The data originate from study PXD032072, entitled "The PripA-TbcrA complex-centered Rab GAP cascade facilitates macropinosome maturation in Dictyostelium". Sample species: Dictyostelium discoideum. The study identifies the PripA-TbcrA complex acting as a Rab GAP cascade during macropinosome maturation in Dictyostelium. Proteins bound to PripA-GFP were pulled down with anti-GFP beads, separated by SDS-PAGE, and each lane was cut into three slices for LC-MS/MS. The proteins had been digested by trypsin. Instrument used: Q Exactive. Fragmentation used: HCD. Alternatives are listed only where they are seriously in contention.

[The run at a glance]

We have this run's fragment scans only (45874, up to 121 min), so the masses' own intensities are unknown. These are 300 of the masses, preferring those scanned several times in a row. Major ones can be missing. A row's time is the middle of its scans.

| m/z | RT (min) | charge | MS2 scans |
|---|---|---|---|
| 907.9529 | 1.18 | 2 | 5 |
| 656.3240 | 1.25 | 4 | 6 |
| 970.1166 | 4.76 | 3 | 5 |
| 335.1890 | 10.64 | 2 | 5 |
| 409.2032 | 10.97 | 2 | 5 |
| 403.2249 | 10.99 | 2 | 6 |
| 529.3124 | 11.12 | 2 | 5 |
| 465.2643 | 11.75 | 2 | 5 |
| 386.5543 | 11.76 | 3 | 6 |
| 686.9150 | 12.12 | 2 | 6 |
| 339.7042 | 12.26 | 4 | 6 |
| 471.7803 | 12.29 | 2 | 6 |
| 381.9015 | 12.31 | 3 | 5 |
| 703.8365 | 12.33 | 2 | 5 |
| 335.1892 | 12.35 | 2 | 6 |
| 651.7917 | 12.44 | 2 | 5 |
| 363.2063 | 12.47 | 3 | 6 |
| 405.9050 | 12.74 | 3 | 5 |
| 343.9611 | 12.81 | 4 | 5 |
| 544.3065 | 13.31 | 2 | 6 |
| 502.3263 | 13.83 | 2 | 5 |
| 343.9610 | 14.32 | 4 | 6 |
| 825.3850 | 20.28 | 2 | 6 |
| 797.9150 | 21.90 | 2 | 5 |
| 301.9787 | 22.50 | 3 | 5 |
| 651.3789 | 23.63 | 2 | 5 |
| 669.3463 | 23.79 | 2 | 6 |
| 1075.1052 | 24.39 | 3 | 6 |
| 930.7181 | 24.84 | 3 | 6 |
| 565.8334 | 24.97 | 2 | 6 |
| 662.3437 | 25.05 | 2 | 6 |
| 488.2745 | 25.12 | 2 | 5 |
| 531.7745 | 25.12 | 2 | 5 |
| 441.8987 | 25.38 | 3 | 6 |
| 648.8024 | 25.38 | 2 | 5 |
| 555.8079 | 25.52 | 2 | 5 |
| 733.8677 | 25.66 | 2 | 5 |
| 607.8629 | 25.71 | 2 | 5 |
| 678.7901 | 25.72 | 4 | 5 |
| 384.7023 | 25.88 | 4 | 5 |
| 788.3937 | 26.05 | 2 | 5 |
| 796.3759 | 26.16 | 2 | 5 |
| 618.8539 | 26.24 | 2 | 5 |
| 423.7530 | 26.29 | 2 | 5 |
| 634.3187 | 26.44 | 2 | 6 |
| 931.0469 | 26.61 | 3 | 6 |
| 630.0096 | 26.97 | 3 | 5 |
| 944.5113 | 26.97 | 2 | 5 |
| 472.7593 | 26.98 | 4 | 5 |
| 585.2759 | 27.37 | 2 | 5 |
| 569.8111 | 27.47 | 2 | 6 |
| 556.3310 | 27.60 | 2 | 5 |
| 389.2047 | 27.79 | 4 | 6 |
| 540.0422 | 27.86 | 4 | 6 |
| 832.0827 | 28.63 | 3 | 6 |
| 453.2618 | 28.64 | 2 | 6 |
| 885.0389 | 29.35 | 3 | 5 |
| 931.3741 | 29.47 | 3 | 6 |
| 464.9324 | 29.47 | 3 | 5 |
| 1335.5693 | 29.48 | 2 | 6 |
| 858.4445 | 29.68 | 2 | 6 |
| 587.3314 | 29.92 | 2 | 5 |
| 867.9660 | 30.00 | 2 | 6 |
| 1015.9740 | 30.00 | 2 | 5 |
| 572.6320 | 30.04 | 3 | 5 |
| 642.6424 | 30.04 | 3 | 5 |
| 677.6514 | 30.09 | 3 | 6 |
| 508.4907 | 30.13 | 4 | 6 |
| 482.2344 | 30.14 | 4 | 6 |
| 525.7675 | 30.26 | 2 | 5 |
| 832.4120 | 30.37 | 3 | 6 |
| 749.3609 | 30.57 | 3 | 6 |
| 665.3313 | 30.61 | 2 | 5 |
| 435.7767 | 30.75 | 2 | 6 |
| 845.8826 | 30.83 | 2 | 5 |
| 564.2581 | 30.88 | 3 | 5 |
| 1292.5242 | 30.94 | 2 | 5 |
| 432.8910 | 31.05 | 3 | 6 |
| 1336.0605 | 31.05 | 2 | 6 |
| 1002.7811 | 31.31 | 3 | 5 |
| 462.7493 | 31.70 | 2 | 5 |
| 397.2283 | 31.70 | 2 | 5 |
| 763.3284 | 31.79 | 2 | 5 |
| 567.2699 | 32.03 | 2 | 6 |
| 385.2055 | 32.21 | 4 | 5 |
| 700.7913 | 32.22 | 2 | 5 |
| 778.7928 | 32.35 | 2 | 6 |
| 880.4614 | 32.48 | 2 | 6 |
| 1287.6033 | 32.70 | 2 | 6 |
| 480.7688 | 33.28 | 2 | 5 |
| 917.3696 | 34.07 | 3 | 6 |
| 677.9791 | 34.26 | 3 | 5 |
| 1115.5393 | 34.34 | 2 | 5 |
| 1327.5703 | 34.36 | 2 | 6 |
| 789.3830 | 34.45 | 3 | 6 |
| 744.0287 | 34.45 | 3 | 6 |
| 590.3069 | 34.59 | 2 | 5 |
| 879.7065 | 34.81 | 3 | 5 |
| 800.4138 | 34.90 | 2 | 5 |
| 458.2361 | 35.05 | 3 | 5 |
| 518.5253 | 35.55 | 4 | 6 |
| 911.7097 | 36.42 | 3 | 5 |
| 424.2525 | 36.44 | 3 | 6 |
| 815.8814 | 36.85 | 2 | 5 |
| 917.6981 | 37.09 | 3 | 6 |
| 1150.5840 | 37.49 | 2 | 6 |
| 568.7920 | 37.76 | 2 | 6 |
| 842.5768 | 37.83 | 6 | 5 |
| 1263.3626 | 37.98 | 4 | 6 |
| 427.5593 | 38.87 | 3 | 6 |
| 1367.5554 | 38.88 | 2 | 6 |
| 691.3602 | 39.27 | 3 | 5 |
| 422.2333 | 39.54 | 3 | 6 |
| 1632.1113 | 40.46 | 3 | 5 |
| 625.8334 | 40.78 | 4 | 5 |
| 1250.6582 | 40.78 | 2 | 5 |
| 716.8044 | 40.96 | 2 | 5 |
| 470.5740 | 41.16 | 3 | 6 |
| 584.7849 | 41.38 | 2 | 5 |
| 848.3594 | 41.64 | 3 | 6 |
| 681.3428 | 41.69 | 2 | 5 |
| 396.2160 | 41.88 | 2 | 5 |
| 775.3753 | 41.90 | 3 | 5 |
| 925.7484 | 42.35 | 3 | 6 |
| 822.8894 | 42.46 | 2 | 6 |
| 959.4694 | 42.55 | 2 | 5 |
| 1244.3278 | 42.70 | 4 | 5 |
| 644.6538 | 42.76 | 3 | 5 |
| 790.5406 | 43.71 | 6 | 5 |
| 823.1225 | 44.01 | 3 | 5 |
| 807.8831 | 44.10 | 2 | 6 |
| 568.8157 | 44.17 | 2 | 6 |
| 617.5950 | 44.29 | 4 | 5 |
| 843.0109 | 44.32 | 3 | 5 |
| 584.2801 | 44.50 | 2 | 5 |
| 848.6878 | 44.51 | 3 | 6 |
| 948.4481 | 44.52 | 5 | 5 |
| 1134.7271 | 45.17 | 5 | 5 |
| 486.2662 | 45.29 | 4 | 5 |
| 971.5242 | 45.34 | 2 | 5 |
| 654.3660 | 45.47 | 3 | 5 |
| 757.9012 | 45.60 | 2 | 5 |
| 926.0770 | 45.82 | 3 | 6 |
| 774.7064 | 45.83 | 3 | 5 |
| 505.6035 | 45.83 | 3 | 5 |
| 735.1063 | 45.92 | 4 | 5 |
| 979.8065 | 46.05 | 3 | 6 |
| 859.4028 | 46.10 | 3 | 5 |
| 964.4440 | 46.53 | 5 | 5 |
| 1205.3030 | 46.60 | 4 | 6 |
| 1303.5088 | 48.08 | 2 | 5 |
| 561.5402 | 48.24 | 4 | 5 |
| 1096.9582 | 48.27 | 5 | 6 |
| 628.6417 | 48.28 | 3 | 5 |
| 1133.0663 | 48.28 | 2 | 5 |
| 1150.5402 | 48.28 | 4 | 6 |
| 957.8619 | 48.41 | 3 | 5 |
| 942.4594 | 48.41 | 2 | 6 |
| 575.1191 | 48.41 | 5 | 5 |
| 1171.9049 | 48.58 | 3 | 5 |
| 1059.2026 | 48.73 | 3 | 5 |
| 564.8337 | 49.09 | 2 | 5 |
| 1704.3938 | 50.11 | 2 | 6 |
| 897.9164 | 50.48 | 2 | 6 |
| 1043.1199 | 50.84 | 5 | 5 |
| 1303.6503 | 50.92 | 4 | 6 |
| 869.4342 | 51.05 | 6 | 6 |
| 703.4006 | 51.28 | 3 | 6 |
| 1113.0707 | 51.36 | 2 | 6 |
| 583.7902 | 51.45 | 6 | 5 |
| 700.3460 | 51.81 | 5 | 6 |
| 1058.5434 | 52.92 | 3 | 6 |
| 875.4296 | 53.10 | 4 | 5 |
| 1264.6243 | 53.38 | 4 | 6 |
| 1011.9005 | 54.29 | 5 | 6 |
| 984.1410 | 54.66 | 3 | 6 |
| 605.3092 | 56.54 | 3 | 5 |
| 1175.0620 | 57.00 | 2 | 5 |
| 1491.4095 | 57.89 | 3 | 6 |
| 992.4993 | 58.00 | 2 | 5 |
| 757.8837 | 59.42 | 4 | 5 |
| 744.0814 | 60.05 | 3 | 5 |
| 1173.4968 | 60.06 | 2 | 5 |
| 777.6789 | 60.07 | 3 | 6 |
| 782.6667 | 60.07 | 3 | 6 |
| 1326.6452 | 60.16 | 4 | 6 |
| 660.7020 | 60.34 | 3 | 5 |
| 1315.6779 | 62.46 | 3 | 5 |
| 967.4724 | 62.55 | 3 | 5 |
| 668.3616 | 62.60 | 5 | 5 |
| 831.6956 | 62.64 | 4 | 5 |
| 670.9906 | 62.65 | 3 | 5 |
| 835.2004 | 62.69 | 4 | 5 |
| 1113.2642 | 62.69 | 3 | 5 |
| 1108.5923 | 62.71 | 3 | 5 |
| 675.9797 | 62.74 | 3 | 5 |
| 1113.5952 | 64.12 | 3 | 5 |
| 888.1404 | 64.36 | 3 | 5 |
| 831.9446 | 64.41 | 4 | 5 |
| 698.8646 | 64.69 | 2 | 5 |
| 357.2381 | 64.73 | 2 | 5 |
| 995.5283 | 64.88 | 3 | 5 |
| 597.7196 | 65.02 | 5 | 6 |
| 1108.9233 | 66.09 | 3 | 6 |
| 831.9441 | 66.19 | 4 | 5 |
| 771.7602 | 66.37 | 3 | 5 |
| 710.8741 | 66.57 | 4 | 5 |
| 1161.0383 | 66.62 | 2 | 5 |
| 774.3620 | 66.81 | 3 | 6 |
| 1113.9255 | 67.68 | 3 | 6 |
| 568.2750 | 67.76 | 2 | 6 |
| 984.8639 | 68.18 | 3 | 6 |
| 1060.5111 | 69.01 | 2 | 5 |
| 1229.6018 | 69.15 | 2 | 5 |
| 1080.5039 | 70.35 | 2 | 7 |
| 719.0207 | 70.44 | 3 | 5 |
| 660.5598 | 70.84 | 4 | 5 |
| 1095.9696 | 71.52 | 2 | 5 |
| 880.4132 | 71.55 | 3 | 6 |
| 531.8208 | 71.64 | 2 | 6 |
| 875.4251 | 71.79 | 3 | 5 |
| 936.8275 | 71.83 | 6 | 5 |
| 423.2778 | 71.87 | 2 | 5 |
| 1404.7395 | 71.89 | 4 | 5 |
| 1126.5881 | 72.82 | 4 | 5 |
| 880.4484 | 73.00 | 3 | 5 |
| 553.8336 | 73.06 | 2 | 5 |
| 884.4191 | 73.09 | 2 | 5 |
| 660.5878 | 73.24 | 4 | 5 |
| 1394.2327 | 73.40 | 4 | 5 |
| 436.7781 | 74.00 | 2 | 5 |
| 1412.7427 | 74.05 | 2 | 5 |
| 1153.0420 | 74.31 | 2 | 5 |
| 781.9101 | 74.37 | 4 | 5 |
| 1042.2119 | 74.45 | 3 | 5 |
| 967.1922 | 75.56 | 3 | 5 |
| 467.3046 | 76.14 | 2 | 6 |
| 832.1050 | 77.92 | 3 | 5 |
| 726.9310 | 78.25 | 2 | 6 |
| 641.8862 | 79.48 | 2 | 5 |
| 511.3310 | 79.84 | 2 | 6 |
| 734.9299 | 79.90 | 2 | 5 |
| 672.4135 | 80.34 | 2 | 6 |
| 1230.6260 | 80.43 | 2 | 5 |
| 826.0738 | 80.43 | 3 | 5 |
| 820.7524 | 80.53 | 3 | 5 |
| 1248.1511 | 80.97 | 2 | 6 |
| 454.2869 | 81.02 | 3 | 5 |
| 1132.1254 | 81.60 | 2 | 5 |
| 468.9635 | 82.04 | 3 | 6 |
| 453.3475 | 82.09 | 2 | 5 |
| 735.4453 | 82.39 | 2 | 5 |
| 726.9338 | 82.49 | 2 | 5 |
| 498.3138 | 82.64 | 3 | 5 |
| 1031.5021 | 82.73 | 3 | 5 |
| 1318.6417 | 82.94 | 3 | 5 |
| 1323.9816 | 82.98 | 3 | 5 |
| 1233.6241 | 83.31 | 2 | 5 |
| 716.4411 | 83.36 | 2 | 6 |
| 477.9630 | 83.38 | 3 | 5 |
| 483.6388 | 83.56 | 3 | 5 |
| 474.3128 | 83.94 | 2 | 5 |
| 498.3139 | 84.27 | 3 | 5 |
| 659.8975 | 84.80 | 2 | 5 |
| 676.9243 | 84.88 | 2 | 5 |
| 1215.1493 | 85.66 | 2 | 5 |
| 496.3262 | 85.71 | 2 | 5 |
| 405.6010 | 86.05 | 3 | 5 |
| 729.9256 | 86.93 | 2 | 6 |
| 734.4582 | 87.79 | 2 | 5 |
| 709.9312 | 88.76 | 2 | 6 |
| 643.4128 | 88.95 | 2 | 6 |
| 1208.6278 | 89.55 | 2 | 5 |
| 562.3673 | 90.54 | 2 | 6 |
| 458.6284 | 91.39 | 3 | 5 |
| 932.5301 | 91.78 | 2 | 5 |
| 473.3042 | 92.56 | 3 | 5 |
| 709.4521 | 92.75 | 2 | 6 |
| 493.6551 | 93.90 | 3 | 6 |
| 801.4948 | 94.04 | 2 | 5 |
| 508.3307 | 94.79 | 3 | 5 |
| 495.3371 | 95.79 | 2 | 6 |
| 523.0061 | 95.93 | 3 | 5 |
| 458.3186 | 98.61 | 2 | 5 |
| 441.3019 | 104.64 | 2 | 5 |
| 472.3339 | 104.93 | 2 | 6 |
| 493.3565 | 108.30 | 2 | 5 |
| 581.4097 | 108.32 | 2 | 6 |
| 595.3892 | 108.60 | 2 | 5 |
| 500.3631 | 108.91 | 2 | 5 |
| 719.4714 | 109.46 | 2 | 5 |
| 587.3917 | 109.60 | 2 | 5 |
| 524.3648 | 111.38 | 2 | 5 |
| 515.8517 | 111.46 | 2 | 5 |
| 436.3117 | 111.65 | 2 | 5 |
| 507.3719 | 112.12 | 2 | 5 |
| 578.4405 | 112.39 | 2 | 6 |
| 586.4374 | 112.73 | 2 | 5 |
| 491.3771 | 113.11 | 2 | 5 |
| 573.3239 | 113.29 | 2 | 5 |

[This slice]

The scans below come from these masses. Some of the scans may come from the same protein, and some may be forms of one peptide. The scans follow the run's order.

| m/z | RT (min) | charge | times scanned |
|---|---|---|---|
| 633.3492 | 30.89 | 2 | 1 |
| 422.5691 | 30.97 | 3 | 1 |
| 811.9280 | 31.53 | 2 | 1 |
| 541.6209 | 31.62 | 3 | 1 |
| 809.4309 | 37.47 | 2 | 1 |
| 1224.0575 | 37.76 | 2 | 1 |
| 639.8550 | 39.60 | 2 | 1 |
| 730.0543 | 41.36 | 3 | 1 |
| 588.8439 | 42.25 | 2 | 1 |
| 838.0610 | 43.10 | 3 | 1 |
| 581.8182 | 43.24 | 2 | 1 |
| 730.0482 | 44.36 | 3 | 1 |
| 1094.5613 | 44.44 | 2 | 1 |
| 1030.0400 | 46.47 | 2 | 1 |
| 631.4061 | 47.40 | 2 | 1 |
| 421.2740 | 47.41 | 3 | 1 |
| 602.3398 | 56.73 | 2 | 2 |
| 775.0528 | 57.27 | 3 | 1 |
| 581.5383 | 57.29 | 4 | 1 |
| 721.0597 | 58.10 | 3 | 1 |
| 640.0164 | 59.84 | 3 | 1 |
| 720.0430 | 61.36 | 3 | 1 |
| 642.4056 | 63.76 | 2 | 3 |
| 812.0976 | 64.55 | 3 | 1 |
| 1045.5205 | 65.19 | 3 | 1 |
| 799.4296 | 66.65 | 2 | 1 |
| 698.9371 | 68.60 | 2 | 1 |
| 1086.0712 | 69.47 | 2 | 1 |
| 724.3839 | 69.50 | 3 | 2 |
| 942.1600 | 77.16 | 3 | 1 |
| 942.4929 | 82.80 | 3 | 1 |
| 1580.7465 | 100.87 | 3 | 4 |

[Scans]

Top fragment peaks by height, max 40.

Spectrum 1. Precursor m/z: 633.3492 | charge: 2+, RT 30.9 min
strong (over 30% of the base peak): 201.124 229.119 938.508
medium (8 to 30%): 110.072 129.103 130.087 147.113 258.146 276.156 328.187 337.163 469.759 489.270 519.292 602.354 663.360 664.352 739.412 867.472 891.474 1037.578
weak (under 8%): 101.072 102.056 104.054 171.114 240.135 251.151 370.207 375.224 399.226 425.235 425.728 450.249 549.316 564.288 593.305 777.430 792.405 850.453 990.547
Labelled peaks:
147.113	y1
276.156	y2
375.224	y3
489.270	y4
602.354	y5
739.412	y6
370.207	y6(2+)
867.472	y7
938.508	y8
469.759	y8(2+)
1037.578	y9
519.292	y9(2+)
229.119	b2
328.187	b3
399.226	b4
777.430	b7
891.474	b8
990.547	b9
129.103	y1-H2O
130.087	y1-NH3
258.146	y2-H2O
850.453	y7-NH3
425.235	y7-H2O(2+)
425.728	y7-NH3(2+)
201.124	a2
171.114	internal VA
251.151	internal HL
337.163	internal AQH
450.249	internal AQHL
101.072	imm. Q
102.056	imm. E
110.072	imm. H
Leading candidate: DLVAQHLNVEK
Estimated probability: 0.99
Protein: Myosin-2 heavy chain (mhcA, P08799)

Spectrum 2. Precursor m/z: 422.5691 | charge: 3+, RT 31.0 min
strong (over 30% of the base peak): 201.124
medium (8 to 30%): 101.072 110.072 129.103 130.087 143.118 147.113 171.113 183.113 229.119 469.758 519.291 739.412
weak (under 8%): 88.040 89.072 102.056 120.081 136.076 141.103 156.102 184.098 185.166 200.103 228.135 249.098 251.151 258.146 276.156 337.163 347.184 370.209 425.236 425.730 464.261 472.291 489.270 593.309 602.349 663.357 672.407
The same neutral mass as scan 1, at another charge and at about the same time. Recurring here: that scan's y1, y2, y4, y5, y6, y6(2+), y8(2+) and y9(2+).
Labelled peaks:
147.113	y1
276.156	y2
489.270	y4
602.349	y5
739.412	y6
370.209	y6(2+)
469.758	y8(2+)
519.291	y9(2+)
229.119	b2
129.103	y1-H2O
130.087	y1-NH3
258.146	y2-H2O
425.236	y7-H2O(2+)
425.730	y7-NH3(2+)
88.040	a1
201.124	a2
143.118	internal VA-CO
171.113	internal VA
200.103	internal AQ
228.135	internal LN
251.151	internal HL
337.163	internal AQH
464.261	internal HLNV
101.072	imm. Q
102.056	imm. E
110.072	imm. H
Leading candidate: DLVAQHLNVEK
Estimated probability: 0.99
Protein: Myosin-2 heavy chain (mhcA, P08799)

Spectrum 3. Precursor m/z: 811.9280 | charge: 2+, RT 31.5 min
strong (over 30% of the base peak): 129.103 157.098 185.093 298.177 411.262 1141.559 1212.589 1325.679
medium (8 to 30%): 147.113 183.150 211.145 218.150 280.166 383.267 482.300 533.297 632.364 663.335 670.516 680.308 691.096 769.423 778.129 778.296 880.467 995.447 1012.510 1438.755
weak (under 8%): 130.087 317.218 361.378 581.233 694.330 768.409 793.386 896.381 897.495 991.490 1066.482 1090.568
Labelled peaks:
147.113	y1
218.150	y2
317.218	y3
533.297	y5
632.364	y6
769.423	y7
897.495	y8
1012.510	y9
1141.559	y10
1212.589	y11
1325.679	y12
663.335	y12(2+)
1438.755	y13
768.409	y14(2+)
185.093	b2
298.177	b3
411.262	b4
482.300	b5
991.490	b9
1090.568	b10
129.103	y1-H2O
130.087	y1-NH3
880.467	y8-NH3
280.166	b3-H2O
157.098	a2
383.267	a4
183.150	internal PL-CO
211.145	internal PL
Leading candidate: SPLLAEDQHVSEVAK
Estimated probability: 0.99
Protein: Vacuolar proton translocating ATPase 100 kDa subunit (vatM, Q54E04)

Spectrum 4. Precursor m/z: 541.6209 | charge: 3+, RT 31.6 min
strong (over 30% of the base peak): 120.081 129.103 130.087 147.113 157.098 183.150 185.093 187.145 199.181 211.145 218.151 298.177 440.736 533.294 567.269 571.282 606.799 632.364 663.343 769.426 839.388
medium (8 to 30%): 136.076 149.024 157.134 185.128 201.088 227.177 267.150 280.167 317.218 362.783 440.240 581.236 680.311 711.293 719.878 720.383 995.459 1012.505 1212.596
The same neutral mass as scan 3, at another charge and at about the same time. Shared peaks include that scan's y2, y3, y5, y6, y7, y9, y11 and y12(2+).
Labelled peaks:
147.113	y1
218.151	y2
317.218	y3
533.294	y5
267.150	y5(2+)
632.364	y6
769.426	y7
1012.505	y9
571.282	y10(2+)
1212.596	y11
606.799	y11(2+)
663.343	y12(2+)
719.878	y13(2+)
185.093	b2
298.177	b3
129.103	y1-H2O
130.087	y1-NH3
440.240	y8-H2O(2+)
440.736	y8-NH3(2+)
280.167	b3-H2O
157.098	a2
157.134	internal LA-CO
183.150	internal PL-CO
185.128	internal LA
199.181	internal LL-CO
201.088	internal AE
211.145	internal PL
227.177	internal LL
720.383	y13(2+) isotope
Leading candidate: SPLLAEDQHVSEVAK
Estimated probability: 0.99
Protein: Vacuolar proton translocating ATPase 100 kDa subunit (vatM, Q54E04)

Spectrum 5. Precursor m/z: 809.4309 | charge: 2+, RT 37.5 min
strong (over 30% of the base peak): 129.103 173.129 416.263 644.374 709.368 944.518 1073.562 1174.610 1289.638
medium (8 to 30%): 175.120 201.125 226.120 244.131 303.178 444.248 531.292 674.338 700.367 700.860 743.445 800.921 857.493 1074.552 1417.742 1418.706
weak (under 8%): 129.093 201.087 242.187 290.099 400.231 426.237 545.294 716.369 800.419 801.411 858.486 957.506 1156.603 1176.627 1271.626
Labelled peaks:
175.120	y1
303.178	y2
416.263	y3
531.292	y4
644.374	y5
743.445	y6
857.493	y7
944.518	y8
1073.562	y9
1174.610	y10
1289.638	y11
1417.742	y12
709.368	y12(2+)
201.125	b2
444.248	b4
545.294	b5
674.338	b6
1156.603	y10-H2O
1271.626	y11-H2O
700.367	y12-H2O(2+)
700.860	y12-NH3(2+)
426.237	b4-H2O
173.129	a2
800.419	p-H2O(2+)
800.921	p-NH3(2+)
242.187	internal LK
244.131	internal KD
Leading candidate: SLKDTESNVLDLQR
Estimated probability: 0.99
Protein: Myosin-2 heavy chain (mhcA, P08799)

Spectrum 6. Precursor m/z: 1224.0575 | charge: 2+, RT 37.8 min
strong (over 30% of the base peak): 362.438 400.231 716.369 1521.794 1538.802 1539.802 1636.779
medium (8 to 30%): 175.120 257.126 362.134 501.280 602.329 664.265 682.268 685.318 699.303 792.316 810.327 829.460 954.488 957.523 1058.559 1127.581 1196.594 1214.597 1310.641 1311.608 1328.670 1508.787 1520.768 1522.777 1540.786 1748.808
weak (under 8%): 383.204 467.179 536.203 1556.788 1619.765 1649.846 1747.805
Labelled peaks: none made
Leading candidate: no reliable match

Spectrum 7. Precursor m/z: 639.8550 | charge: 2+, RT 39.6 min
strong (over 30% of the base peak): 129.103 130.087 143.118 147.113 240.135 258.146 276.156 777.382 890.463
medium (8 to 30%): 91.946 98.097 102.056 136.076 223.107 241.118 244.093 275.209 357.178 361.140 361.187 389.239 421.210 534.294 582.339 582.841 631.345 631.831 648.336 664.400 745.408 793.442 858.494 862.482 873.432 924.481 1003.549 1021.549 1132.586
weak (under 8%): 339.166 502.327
Labelled peaks:
147.113	y1
275.209	y2
258.146	b2
421.210	b3
534.294	b4
129.103	y1-H2O
130.087	y1-NH3
1003.549	y8-H2O
240.135	b2-H2O
241.118	b2-NH3
631.345	p-NH3(2+)
244.093	internal NE
102.056	imm. E
136.076	imm. Y
Leading candidate: KEYLQNEVKK
Estimated probability: 0.90
Protein: Uncharacterized protein DDB_G0268318 (DDB_G0268318, Q55GE7)

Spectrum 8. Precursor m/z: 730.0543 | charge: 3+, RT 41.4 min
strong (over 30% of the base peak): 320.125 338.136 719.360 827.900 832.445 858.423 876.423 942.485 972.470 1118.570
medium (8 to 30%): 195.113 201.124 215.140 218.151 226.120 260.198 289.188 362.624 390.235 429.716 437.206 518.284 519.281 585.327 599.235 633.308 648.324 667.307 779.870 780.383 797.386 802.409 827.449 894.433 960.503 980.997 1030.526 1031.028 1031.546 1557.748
Labelled peaks:
218.151	y2
289.188	y3
390.235	y4
519.281	y5
648.324	y6
719.360	y7
832.445	y8
960.503	y9
1031.546	y10
1118.570	y11
802.409	y15(2+)
980.997	y18(2+)
1030.526	y19(2+)
585.327	b5
827.449	b7
942.485	b8
201.124	y2-NH3
972.470	y18-NH3(2+)
1031.028	y19(2+) isotope
Leading candidate: KVELDLEDKSAQLAEETAAK
Estimated probability: 0.99
Protein: Myosin-2 heavy chain (mhcA, P08799)

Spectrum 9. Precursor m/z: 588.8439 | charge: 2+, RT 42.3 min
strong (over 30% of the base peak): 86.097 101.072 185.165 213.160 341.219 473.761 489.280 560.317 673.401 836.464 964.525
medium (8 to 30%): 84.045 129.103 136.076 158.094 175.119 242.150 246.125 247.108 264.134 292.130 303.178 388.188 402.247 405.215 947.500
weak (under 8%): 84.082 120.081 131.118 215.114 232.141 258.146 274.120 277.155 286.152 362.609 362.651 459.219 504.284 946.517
Labelled peaks:
175.119	y1
232.141	y2
303.178	y3
402.247	y4
489.280	y5
560.317	y6
673.401	y7
836.464	y8
964.525	y9
213.160	b2
341.219	b3
504.284	b4
158.094	y1-NH3
215.114	y2-NH3
286.152	y3-NH3
946.517	y9-H2O
947.500	y9-NH3
473.761	y9-H2O(2+)
185.165	a2
242.150	internal IQ
258.146	internal ASV
264.134	internal QY-CO
277.155	internal YL
292.130	internal QY
405.215	internal IQY
84.045	imm. Q-NH3
86.097	imm. L/I
101.072	imm. Q
136.076	imm. Y
Leading candidate: VIQYLASVAGR
Estimated probability: 0.99
Protein: Myosin-2 heavy chain (mhcA, P08799)

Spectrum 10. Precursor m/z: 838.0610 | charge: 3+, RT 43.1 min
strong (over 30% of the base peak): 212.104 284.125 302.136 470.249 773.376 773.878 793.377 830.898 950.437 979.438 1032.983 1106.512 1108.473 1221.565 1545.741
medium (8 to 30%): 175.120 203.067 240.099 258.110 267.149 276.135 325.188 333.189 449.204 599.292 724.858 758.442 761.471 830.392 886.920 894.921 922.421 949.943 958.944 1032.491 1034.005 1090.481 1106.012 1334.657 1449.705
Labelled peaks:
175.120	y1
333.189	y3
470.249	y4
599.292	y5
793.377	y7
922.421	y8
979.438	y9
1108.473	y10
1221.565	y11
1334.657	y12
724.858	y13(2+)
1545.741	y14
773.376	y14(2+)
830.392	y15(2+)
894.921	y16(2+)
958.944	y17(2+)
1032.491	y18(2+)
1106.012	y19(2+)
203.067	b2
302.136	b3
449.204	b4
1090.481	b19(2+)
949.943	y17-H2O(2+)
950.437	y17-NH3(2+)
284.125	b3-H2O
212.104	internal NP
240.099	internal QE-H2O
258.110	internal QE
276.135	internal FQ
325.188	internal PNL
773.878	y14(2+) isotope
830.898	y15(2+) isotope
1106.512	y19(2+) isotope
Leading candidate: DSVFFQENPNLIEGEGHEHSAR
Estimated probability: 0.99
Protein: Vacuolar proton translocating ATPase 100 kDa subunit (vatM, Q54E04)

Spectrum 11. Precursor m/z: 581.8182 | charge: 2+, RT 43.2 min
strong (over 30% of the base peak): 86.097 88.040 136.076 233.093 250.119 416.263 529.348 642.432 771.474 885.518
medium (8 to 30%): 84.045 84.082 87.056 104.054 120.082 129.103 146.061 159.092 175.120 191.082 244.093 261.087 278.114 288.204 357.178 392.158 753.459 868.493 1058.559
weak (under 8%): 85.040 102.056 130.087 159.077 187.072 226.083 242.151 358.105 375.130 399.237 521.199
Labelled peaks:
175.120	y1
288.204	y2
416.263	y3
529.348	y4
642.432	y5
771.474	y6
885.518	y7
278.114	b2
392.158	b3
521.199	b4
399.237	y3-NH3
753.459	y6-H2O
868.493	y7-NH3
261.087	b2-NH3
375.130	b3-NH3
87.056	a1
250.119	a2
226.083	internal NE-H2O
242.151	internal IQ
244.093	internal NE
357.178	internal NEL
84.045	imm. E-H2O
86.097	imm. L/I
102.056	imm. E
136.076	imm. Y
Leading candidate: NYNELIQLR
Estimated probability: 0.99
Protein: Vacuolar proton translocating ATPase 100 kDa subunit (vatM, Q54E04)

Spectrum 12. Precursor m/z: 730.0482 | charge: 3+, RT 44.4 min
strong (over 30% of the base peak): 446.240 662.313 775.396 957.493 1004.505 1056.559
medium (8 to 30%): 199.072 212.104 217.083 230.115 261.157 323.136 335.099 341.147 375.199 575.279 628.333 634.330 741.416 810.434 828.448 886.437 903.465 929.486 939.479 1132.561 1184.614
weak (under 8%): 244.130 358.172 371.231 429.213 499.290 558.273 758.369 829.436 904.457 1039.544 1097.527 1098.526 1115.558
Labelled peaks:
261.157	y2
375.199	y3
446.240	y4
575.279	y5
662.313	y6
775.396	y7
1004.505	y9
1132.561	y10
371.231	b3
499.290	b4
628.333	b5
741.416	b6
828.448	b7
957.493	b8
1056.559	b9
1184.614	b10
244.130	y2-NH3
358.172	y3-NH3
429.213	y4-NH3
758.369	y7-NH3
886.437	y8-NH3
558.273	y10-NH3(2+)
810.434	b7-H2O
939.479	b8-H2O
1039.544	b9-NH3
634.330	b11-H2O(2+)
199.072	internal SE-H2O
212.104	internal QT-H2O
217.083	internal SE
230.115	internal QT
Leading candidate: KLEQELSEVQTQLSEANNK
Estimated probability: 0.99
Protein: Myosin-2 heavy chain (mhcA, P08799)

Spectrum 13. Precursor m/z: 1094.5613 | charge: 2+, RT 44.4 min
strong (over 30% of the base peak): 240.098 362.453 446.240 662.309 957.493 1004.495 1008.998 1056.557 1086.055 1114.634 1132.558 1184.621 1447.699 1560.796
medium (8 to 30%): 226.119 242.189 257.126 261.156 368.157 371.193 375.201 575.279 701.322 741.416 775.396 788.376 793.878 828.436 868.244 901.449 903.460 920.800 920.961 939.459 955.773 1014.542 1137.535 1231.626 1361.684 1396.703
The same neutral mass as scan 12, at another charge and at about the same time. Recurring here: that scan's y2, y3, y4, y5, y6, y7, y9 and y10.
Labelled peaks:
261.156	y2
375.201	y3
446.240	y4
575.279	y5
662.309	y6
775.396	y7
903.460	y8
1004.495	y9
1132.558	y10
1231.626	y11
1447.699	y13
1560.796	y14
242.189	b2
741.416	b6
828.436	b7
957.493	b8
1056.557	b9
1184.621	b10
1396.703	b12-NH3
1086.055	p-NH3(2+)
371.193	internal LEQ
Leading candidate: KLEQELSEVQTQLSEANNK
Estimated probability: 0.99
Protein: Myosin-2 heavy chain (mhcA, P08799)

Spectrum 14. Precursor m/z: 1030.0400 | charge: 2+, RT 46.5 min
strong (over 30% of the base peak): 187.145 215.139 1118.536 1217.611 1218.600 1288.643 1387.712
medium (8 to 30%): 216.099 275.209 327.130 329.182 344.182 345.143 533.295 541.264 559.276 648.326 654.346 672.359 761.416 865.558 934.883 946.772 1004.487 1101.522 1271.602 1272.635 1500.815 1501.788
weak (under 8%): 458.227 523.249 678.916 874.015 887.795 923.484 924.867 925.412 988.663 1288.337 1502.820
Labelled peaks:
275.209	y2
533.295	y4
648.326	y5
761.416	y6
1004.487	y8
1118.536	y9
1217.611	y10
1288.643	y11
1387.712	y12
1500.815	y13
215.139	b2
344.182	b3
559.276	b5
672.359	b6
1101.522	y9-NH3
1271.602	y11-NH3
541.264	b5-H2O
654.346	b6-H2O
187.145	a2
216.099	internal SQ
327.130	internal ESQ-H2O
329.182	internal SQL
345.143	internal ESQ
458.227	internal LESQ
Leading candidate: TLESQLVAVNNELDEEKK
Estimated probability: 0.99
Protein: Myosin-2 heavy chain (mhcA, P08799)

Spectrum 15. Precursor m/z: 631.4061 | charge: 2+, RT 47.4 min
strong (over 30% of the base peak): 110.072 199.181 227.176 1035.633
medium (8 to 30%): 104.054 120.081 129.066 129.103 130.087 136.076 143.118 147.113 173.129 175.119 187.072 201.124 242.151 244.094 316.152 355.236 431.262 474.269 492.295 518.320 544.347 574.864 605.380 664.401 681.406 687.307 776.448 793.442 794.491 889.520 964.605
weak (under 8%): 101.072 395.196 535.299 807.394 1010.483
Labelled peaks:
147.113	y1
431.262	y4
544.347	y5
681.406	y6
794.491	y7
964.605	y9
1035.633	y10
518.320	y10(2+)
574.864	y11(2+)
227.176	b2
355.236	b4
129.103	y1-H2O
130.087	y1-NH3
199.181	a2
101.072	internal AG-CO
129.066	internal AG
242.151	internal IAG
110.072	imm. H
Leading candidate: IIAGILHLGNIK
Estimated probability: 0.99
Protein: Myosin-2 heavy chain (mhcA, P08799)

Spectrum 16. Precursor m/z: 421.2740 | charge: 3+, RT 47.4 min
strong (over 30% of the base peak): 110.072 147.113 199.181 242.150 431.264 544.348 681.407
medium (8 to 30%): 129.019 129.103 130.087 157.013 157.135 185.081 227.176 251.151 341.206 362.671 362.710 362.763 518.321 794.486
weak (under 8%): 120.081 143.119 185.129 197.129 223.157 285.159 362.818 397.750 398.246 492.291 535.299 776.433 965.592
The same neutral mass as scan 15, at another charge and at about the same time. Shared peaks include scan 15's b2, y1, y4, y5, y6, y7 and y10(2+).
Labelled peaks:
147.113	y1
431.264	y4
544.348	y5
681.407	y6
341.206	y6(2+)
794.486	y7
397.750	y7(2+)
518.321	y10(2+)
227.176	b2
129.103	y1-H2O
130.087	y1-NH3
199.181	a2
157.135	internal IA-CO
185.129	internal IA
223.157	internal LH-CO
242.150	internal IAG
251.151	internal LH
285.159	internal LGN
110.072	imm. H
Leading candidate: IIAGILHLGNIK
Estimated probability: 0.99
Protein: Myosin-2 heavy chain (mhcA, P08799)

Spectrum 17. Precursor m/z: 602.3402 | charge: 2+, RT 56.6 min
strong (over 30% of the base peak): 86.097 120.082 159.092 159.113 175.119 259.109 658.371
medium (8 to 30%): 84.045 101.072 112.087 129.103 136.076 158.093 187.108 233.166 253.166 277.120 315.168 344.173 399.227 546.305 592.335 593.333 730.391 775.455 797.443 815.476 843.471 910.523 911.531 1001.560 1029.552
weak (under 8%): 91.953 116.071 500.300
Labelled peaks:
175.119	y1
658.371	y5
277.120	b2
546.305	b4
730.391	b6
843.471	b7
1029.552	b8
158.093	y1-NH3
344.173	y2-NH3
797.443	y6-NH3
399.227	y6-NH3(2+)
910.523	y7-NH3
259.109	b2-H2O
815.476	a7
1001.560	a8
593.333	p-H2O(2+)
86.097	imm. L/I
112.087	imm. R-NH3
120.082	imm. F
159.092	imm. W
911.531	y7-NH3 isotope
Leading candidate: [Acetyl]-SFLRPSIWR
Estimated probability: 0.99
Protein: Vacuolar proton translocating ATPase 100 kDa subunit (vatM, Q54E04)

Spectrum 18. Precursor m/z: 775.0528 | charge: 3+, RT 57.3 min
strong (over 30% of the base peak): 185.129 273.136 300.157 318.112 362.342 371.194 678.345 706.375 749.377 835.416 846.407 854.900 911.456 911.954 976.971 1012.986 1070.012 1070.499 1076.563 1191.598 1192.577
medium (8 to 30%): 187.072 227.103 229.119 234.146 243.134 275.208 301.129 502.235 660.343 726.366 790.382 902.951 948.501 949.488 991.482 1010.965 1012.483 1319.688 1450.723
Labelled peaks:
275.208	y2
706.375	y7
835.416	y8
948.501	y9
1076.563	y10
1191.598	y11
1319.688	y12
660.343	y12(2+)
1450.723	y13
790.382	y14(2+)
854.900	y15(2+)
911.456	y16(2+)
976.971	y17(2+)
1012.483	y18(2+)
1070.012	y19(2+)
185.129	b2
300.157	b3
371.194	b4
502.235	b5
846.407	y15-NH3(2+)
902.951	y16-NH3(2+)
187.072	internal DA
229.119	internal LD
243.134	internal LE
318.112	internal DAM
911.954	y16(2+) isotope
1012.986	y18(2+) isotope
Leading candidate: ALDAMLEEMKDQLESTGGEKK
Estimated probability: 0.99
Protein: Myosin-2 heavy chain (mhcA, P08799)

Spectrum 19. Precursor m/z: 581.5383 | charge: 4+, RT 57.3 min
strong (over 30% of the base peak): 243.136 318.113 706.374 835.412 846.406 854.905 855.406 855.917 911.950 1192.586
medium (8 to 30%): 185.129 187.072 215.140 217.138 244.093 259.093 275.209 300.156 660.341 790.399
Same neutral mass as scan 18, at another charge and at about the same time. The peaks in common include scan 18's b2, b3, y2, y7, y8, y12(2+), y14(2+) and y15(2+).
Labelled peaks:
275.209	y2
706.374	y7
835.412	y8
660.341	y12(2+)
790.399	y14(2+)
854.905	y15(2+)
185.129	b2
300.156	b3
846.406	y15-NH3(2+)
855.406	b8-H2O
187.072	internal DA
215.140	internal LE-CO
243.136	internal LE
244.093	internal DQ
259.093	internal EE
318.113	internal DAM
Leading candidate: ALDAMLEEMKDQLESTGGEKK
Estimated probability: 0.90
Protein: Myosin-2 heavy chain (mhcA, P08799)

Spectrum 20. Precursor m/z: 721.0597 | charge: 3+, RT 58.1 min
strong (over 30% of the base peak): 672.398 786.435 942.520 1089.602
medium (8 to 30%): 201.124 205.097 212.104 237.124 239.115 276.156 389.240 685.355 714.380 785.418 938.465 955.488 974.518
Labelled peaks:
276.156	y2
389.240	y3
672.398	y6
786.435	y7
942.520	y9
1089.602	y10
714.380	b7
785.418	b8
955.488	b10-H2O
201.124	internal TV
205.097	internal FG
212.104	internal NP
Leading candidate: DKTALNAASTVFGVNPSVLEK
Estimated probability: 0.90
Protein: Myosin-2 heavy chain (mhcA, P08799)

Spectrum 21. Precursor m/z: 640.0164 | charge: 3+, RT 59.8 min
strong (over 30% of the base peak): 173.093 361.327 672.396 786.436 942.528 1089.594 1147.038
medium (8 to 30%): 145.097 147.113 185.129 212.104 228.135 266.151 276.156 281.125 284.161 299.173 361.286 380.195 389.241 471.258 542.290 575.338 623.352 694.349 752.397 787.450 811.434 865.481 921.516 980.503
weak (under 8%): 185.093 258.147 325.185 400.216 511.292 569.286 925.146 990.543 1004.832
Relative to scan 20, this peptide measures about 243.13 Da lighter. The peaks in common include scan 20's y2, y3, y6, y7, y9 and y10. Moved by the same mass: that scan's b7 to 471.258 (b5 here), b8 to 542.290 (b6 here).
Labelled peaks:
147.113	y1
276.156	y2
389.241	y3
575.338	y5
672.396	y6
786.436	y7
942.528	y9
1089.594	y10
173.093	b2
400.216	b4
471.258	b5
542.290	b6
258.147	y2-H2O
811.434	b9-H2O
145.097	a2
185.093	internal PS
185.129	internal AL
212.104	internal NP
228.135	internal LN
266.151	internal PSV-H2O
284.161	internal PSV
299.173	internal ALN
Leading candidate: TALNAASTVFGVNPSVLEK
Estimated probability: 0.99
Protein: Myosin-2 heavy chain (mhcA, P08799)

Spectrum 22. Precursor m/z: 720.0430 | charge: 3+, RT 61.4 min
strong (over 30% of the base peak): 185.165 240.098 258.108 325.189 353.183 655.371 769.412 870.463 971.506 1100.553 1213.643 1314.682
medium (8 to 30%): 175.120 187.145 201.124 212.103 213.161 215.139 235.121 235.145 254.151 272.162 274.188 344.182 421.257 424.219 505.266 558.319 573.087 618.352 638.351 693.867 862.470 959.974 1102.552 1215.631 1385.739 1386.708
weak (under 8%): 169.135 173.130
Labelled peaks:
175.120	y1
274.188	y2
421.257	y3
558.319	y4
655.371	y5
769.412	y6
870.463	y7
971.506	y8
1100.553	y9
1213.643	y10
1314.682	y11
1385.739	y12
258.108	b2
638.351	y5-NH3
240.098	b2-H2O
353.183	b3-H2O
424.219	b4-H2O
173.130	internal SL-CO
187.145	internal TL-CO
201.124	internal SL
212.103	internal NP
215.139	internal TL
235.121	internal PH
254.151	internal LAS-H2O
272.162	internal LAS
344.182	internal TLE
Leading candidate: EQLASLMATLETTNPHFVR
Estimated probability: 0.99
Protein: Myosin-2 heavy chain (mhcA, P08799)

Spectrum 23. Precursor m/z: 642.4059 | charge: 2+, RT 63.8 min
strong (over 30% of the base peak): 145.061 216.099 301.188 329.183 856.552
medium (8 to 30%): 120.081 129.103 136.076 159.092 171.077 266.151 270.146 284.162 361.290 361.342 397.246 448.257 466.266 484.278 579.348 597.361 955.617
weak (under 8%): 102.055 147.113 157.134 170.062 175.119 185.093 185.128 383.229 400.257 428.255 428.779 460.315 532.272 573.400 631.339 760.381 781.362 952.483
Labelled peaks:
147.113	y1
460.315	y4
573.400	y5
856.552	y8
428.779	y8(2+)
955.617	y9
145.061	b2
216.099	b3
329.183	b4
428.255	b5
129.103	y1-H2O
301.188	a4
400.257	a5
157.134	internal AL-CO
185.093	internal PS
185.128	internal AL
266.151	internal VPS-H2O
284.162	internal VPS
383.229	internal VPSV
397.246	internal LVPS
484.278	internal PSVLS
597.361	internal PSVLSI
Leading candidate: SGALVPSVLSIIK
Estimated probability: 0.99
Protein: Vacuolar proton translocating ATPase 100 kDa subunit (vatM, Q54E04)

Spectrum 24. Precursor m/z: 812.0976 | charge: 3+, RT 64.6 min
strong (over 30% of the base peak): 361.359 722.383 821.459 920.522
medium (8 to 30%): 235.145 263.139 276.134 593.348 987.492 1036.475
Labelled peaks:
593.348	y5
722.383	y6
821.459	y7
920.522	y8
Leading candidate: LVKEEGGPYIDANQVVELFSAR
Estimated probability: 0.60
Protein: Clathrin heavy chain (chcA, P25870), if the peptide is right

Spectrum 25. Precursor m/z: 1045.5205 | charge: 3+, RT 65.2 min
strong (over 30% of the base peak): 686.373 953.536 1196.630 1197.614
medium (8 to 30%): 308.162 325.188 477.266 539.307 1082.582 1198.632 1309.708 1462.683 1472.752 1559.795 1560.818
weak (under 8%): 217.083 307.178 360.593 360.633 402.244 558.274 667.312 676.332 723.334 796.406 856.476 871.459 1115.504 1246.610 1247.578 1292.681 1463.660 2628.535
Labelled peaks:
402.244	y3
539.307	y4
686.373	y5
856.476	y7
953.536	y8
477.266	y8(2+)
1082.582	y9
1196.630	y10
1309.708	y11
1472.752	y12
1559.795	y13
325.188	b3
871.459	b8
558.274	b10(2+)
667.312	b12(2+)
1292.681	y11-NH3
307.178	b3-H2O
308.162	b3-NH3
217.083	internal SE
Leading candidate: NPIKFDGVEDMSELSYLNEPAVFHNLR
Estimated probability: 0.99
Protein: Myosin-2 heavy chain (mhcA, P08799)

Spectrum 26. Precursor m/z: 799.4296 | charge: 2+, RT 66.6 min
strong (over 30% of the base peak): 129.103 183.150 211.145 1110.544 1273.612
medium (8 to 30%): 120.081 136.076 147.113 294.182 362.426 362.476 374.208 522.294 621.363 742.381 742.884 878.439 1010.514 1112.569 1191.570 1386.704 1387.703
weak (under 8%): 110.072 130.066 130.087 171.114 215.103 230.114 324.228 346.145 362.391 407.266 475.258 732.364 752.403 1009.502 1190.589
Labelled peaks:
147.113	y1
294.182	y2
407.266	y3
522.294	y4
621.363	y5
752.403	y6
1009.502	y8
1110.544	y9
1273.612	y10
1386.704	y11
742.381	y12(2+)
211.145	b2
324.228	b3
1190.589	b10
129.103	y1-H2O
130.087	y1-NH3
183.150	a2
215.103	internal VD
230.114	internal TQ
346.145	internal MVD
374.208	internal PIY
475.258	internal PIYT
120.081	imm. F
136.076	imm. Y
742.884	y12(2+) isotope
1387.703	y11 isotope
Leading candidate: IPIYTQEMVDIFK via the M+1 peak
Estimated probability: 0.99
Protein: Myosin-2 heavy chain (mhcA, P08799)

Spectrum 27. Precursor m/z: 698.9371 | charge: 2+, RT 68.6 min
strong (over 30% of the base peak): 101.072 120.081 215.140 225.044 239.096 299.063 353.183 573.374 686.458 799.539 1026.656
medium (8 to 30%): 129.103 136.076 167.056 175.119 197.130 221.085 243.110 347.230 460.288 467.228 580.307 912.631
Labelled peaks:
175.119	y1
460.288	y4
573.374	y5
686.458	y6
799.539	y7
912.631	y8
353.183	b3-H2O
467.228	b4-H2O
580.307	b5-H2O
215.140	a2
243.110	internal QN
101.072	imm. Q
Leading candidate: ELQNLLILTAIR
Estimated probability: 0.99
Protein: Clathrin heavy chain (chcA, P25870)

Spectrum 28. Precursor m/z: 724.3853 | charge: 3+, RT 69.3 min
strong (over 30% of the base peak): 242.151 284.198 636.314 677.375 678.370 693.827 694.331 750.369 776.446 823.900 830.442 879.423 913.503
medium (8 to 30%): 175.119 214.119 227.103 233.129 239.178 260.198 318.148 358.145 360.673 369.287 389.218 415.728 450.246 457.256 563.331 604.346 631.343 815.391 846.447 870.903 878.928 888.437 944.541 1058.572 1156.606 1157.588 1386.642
Labelled peaks:
175.119	y1
450.246	y3
563.331	y4
677.375	y5
776.446	y6
913.503	y7
457.256	y7(2+)
636.314	y10(2+)
1386.642	y11
693.827	y11(2+)
750.369	y12(2+)
823.900	y13(2+)
284.198	b3
815.391	y13-NH3(2+)
878.928	y14-H2O(2+)
879.423	y14-NH3(2+)
214.119	internal VN
242.151	internal IQ
389.218	internal IQF
694.331	y11(2+) isotope
Leading candidate: LGLIQFLDDNEHVNLFQR
Estimated probability: 0.99
Protein: Vacuolar proton translocating ATPase 100 kDa subunit (vatM, Q54E04)

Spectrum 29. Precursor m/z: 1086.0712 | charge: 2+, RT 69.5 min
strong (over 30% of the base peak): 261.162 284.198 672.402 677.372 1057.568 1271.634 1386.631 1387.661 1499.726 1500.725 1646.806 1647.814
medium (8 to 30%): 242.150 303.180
The same neutral mass as scan 28, in a different charge state and at about the same time. Recurring here: that scan's b3, y5 and y11.
Labelled peaks:
303.180	y2
677.372	y5
1271.634	y10
1386.631	y11
1499.726	y12
1646.806	y13
284.198	b3
672.402	b6
242.150	internal IQ
261.162	internal FL
Leading candidate: LGLIQFLDDNEHVNLFQR
Estimated probability: 0.90
Protein: Vacuolar proton translocating ATPase 100 kDa subunit (vatM, Q54E04)

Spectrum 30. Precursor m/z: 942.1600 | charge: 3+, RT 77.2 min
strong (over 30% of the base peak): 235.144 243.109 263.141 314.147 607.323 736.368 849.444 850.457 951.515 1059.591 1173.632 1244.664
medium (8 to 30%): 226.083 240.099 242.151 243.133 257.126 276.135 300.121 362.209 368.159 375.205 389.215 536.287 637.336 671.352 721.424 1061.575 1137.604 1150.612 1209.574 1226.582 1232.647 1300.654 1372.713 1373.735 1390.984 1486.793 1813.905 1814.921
Labelled peaks:
389.215	y4
536.287	y5
607.323	y6
736.368	y7
849.444	y8
1059.591	y10
1173.632	y11
1244.664	y12
1372.713	y13
243.109	b2
314.147	b3
1226.582	b12
226.083	b2-NH3
242.151	internal QI
243.133	internal LE
257.126	internal QQ
276.135	internal AFG
Leading candidate: NQANGSGVLEQQILQANPILEAFGNAK
Estimated probability: 0.90
Protein: Myosin-2 heavy chain (mhcA, P08799)
Apparently also in the isolation window: VYVFQVFKPSDLTYWTEGLKEFK, charge 3, m/z 942.16; its peaks: b2 263.141, b3 362.209, b5 637.336, y6 721.424, y8 951.515, y9 1137.604, y15 1813.905

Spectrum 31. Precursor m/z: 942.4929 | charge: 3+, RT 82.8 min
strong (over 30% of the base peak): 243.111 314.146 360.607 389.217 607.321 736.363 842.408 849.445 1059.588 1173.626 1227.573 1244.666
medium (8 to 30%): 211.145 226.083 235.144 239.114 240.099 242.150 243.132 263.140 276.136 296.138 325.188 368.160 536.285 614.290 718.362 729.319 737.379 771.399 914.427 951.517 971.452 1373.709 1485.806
Relative to scan 30, the neutral mass is about 1.00 Da heavier. Shared peaks include scan 30's y4, y5, y6, y7, y8, y10, y11 and y12. Shifted by that mass: scan 30's b12 to 1227.573.
Labelled peaks:
389.217	y4
536.285	y5
607.321	y6
736.363	y7
849.445	y8
1059.588	y10
1173.626	y11
1244.666	y12
1485.806	y14
243.111	b2
314.146	b3
729.319	b8
842.408	b9
971.452	b10
1227.573	b12
718.362	y7-H2O
226.083	b2-NH3
296.138	b3-H2O
211.145	internal PI
242.150	internal QI
276.136	internal AFG
325.188	internal NPI
Leading candidate: NQAN[Deamidated]GSGVLEQQILQANPILEAFGNAK
Estimated probability: 0.90
Protein: Myosin-2 heavy chain (mhcA, P08799)

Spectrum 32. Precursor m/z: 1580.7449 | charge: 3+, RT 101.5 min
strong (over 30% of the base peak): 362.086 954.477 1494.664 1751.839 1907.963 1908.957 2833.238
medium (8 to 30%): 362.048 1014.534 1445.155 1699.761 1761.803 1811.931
Labelled peaks: none made
Leading candidate: no peptide assigned

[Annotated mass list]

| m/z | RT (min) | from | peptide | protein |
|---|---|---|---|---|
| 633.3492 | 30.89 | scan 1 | DLVAQHLNVEK | mhcA |
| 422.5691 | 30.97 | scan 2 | DLVAQHLNVEK | mhcA |
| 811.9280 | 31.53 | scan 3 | SPLLAEDQHVSEVAK | vatM |
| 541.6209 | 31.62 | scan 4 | SPLLAEDQHVSEVAK | vatM |
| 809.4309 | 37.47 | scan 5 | SLKDTESNVLDLQR | mhcA |
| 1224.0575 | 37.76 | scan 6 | unknown | - |
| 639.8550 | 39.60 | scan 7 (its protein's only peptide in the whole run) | KEYLQNEVKK | DDB_G0268318 (rests on one peptide) |
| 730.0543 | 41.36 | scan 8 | KVELDLEDKSAQLAEETAAK | mhcA |
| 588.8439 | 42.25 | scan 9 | VIQYLASVAGR | mhcA |
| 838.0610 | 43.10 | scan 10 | DSVFFQENPNLIEGEGHEHSAR | vatM |
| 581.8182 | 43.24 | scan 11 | NYNELIQLR | vatM |
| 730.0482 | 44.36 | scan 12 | KLEQELSEVQTQLSEANNK | mhcA |
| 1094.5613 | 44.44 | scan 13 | KLEQELSEVQTQLSEANNK | mhcA |
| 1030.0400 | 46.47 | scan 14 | TLESQLVAVNNELDEEKK | mhcA |
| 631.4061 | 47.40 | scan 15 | IIAGILHLGNIK | mhcA |
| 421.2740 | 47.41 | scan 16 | IIAGILHLGNIK | mhcA |
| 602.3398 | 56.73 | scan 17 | [Acetyl]-SFLRPSIWR | vatM |
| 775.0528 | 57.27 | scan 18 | ALDAMLEEMKDQLESTGGEKK | mhcA |
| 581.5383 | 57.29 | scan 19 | ALDAMLEEMKDQLESTGGEKK | mhcA |
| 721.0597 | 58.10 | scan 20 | DKTALNAASTVFGVNPSVLEK | mhcA |
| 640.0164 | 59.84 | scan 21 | TALNAASTVFGVNPSVLEK | mhcA |
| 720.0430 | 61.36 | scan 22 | EQLASLMATLETTNPHFVR | mhcA |
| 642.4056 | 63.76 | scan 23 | SGALVPSVLSIIK | vatM |
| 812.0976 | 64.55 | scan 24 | LVKEEGGPYIDANQVVELFSAR (uncertain) | chcA, if the peptide is right |
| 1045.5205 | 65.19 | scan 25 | NPIKFDGVEDMSELSYLNEPAVFHNLR | mhcA |
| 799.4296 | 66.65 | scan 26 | IPIYTQEMVDIFK via the M+1 peak | mhcA |
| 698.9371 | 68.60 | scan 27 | ELQNLLILTAIR | chcA |
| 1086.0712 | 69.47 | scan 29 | LGLIQFLDDNEHVNLFQR | vatM |
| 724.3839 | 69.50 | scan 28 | LGLIQFLDDNEHVNLFQR | vatM |
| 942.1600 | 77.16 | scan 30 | NQANGSGVLEQQILQANPILEAFGNAK | mhcA |
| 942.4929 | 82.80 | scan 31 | NQAN[Deamidated]GSGVLEQQILQANPILEAFGNAK | mhcA |
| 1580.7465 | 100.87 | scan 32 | unknown | - |

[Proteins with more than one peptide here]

- Scans 1, 2, 5, 8, 9, 12, 13, 14, 15, 16, 18, 19, 20, 21, 22, 25, 26, 30 and 31: 14 peptides of Myosin-2 heavy chain (mhcA, P08799). These scans cover residues 81-107, 132-144, 192-229, 347-358, 371-391, 403-413, 636-654, 857-870, 1091-1108, 1119-1139, 1203-1222 and 1231-1249 of its 2116 residues.
- Scans 3, 4, 10, 11, 17, 23, 28 and 29: 6 peptides of Vacuolar proton translocating ATPase 100 kDa subunit (vatM, Q54E04). These scans cover residues 2-10, 36-53, 127-135, 141-177 and 358-370 of its 815 residues.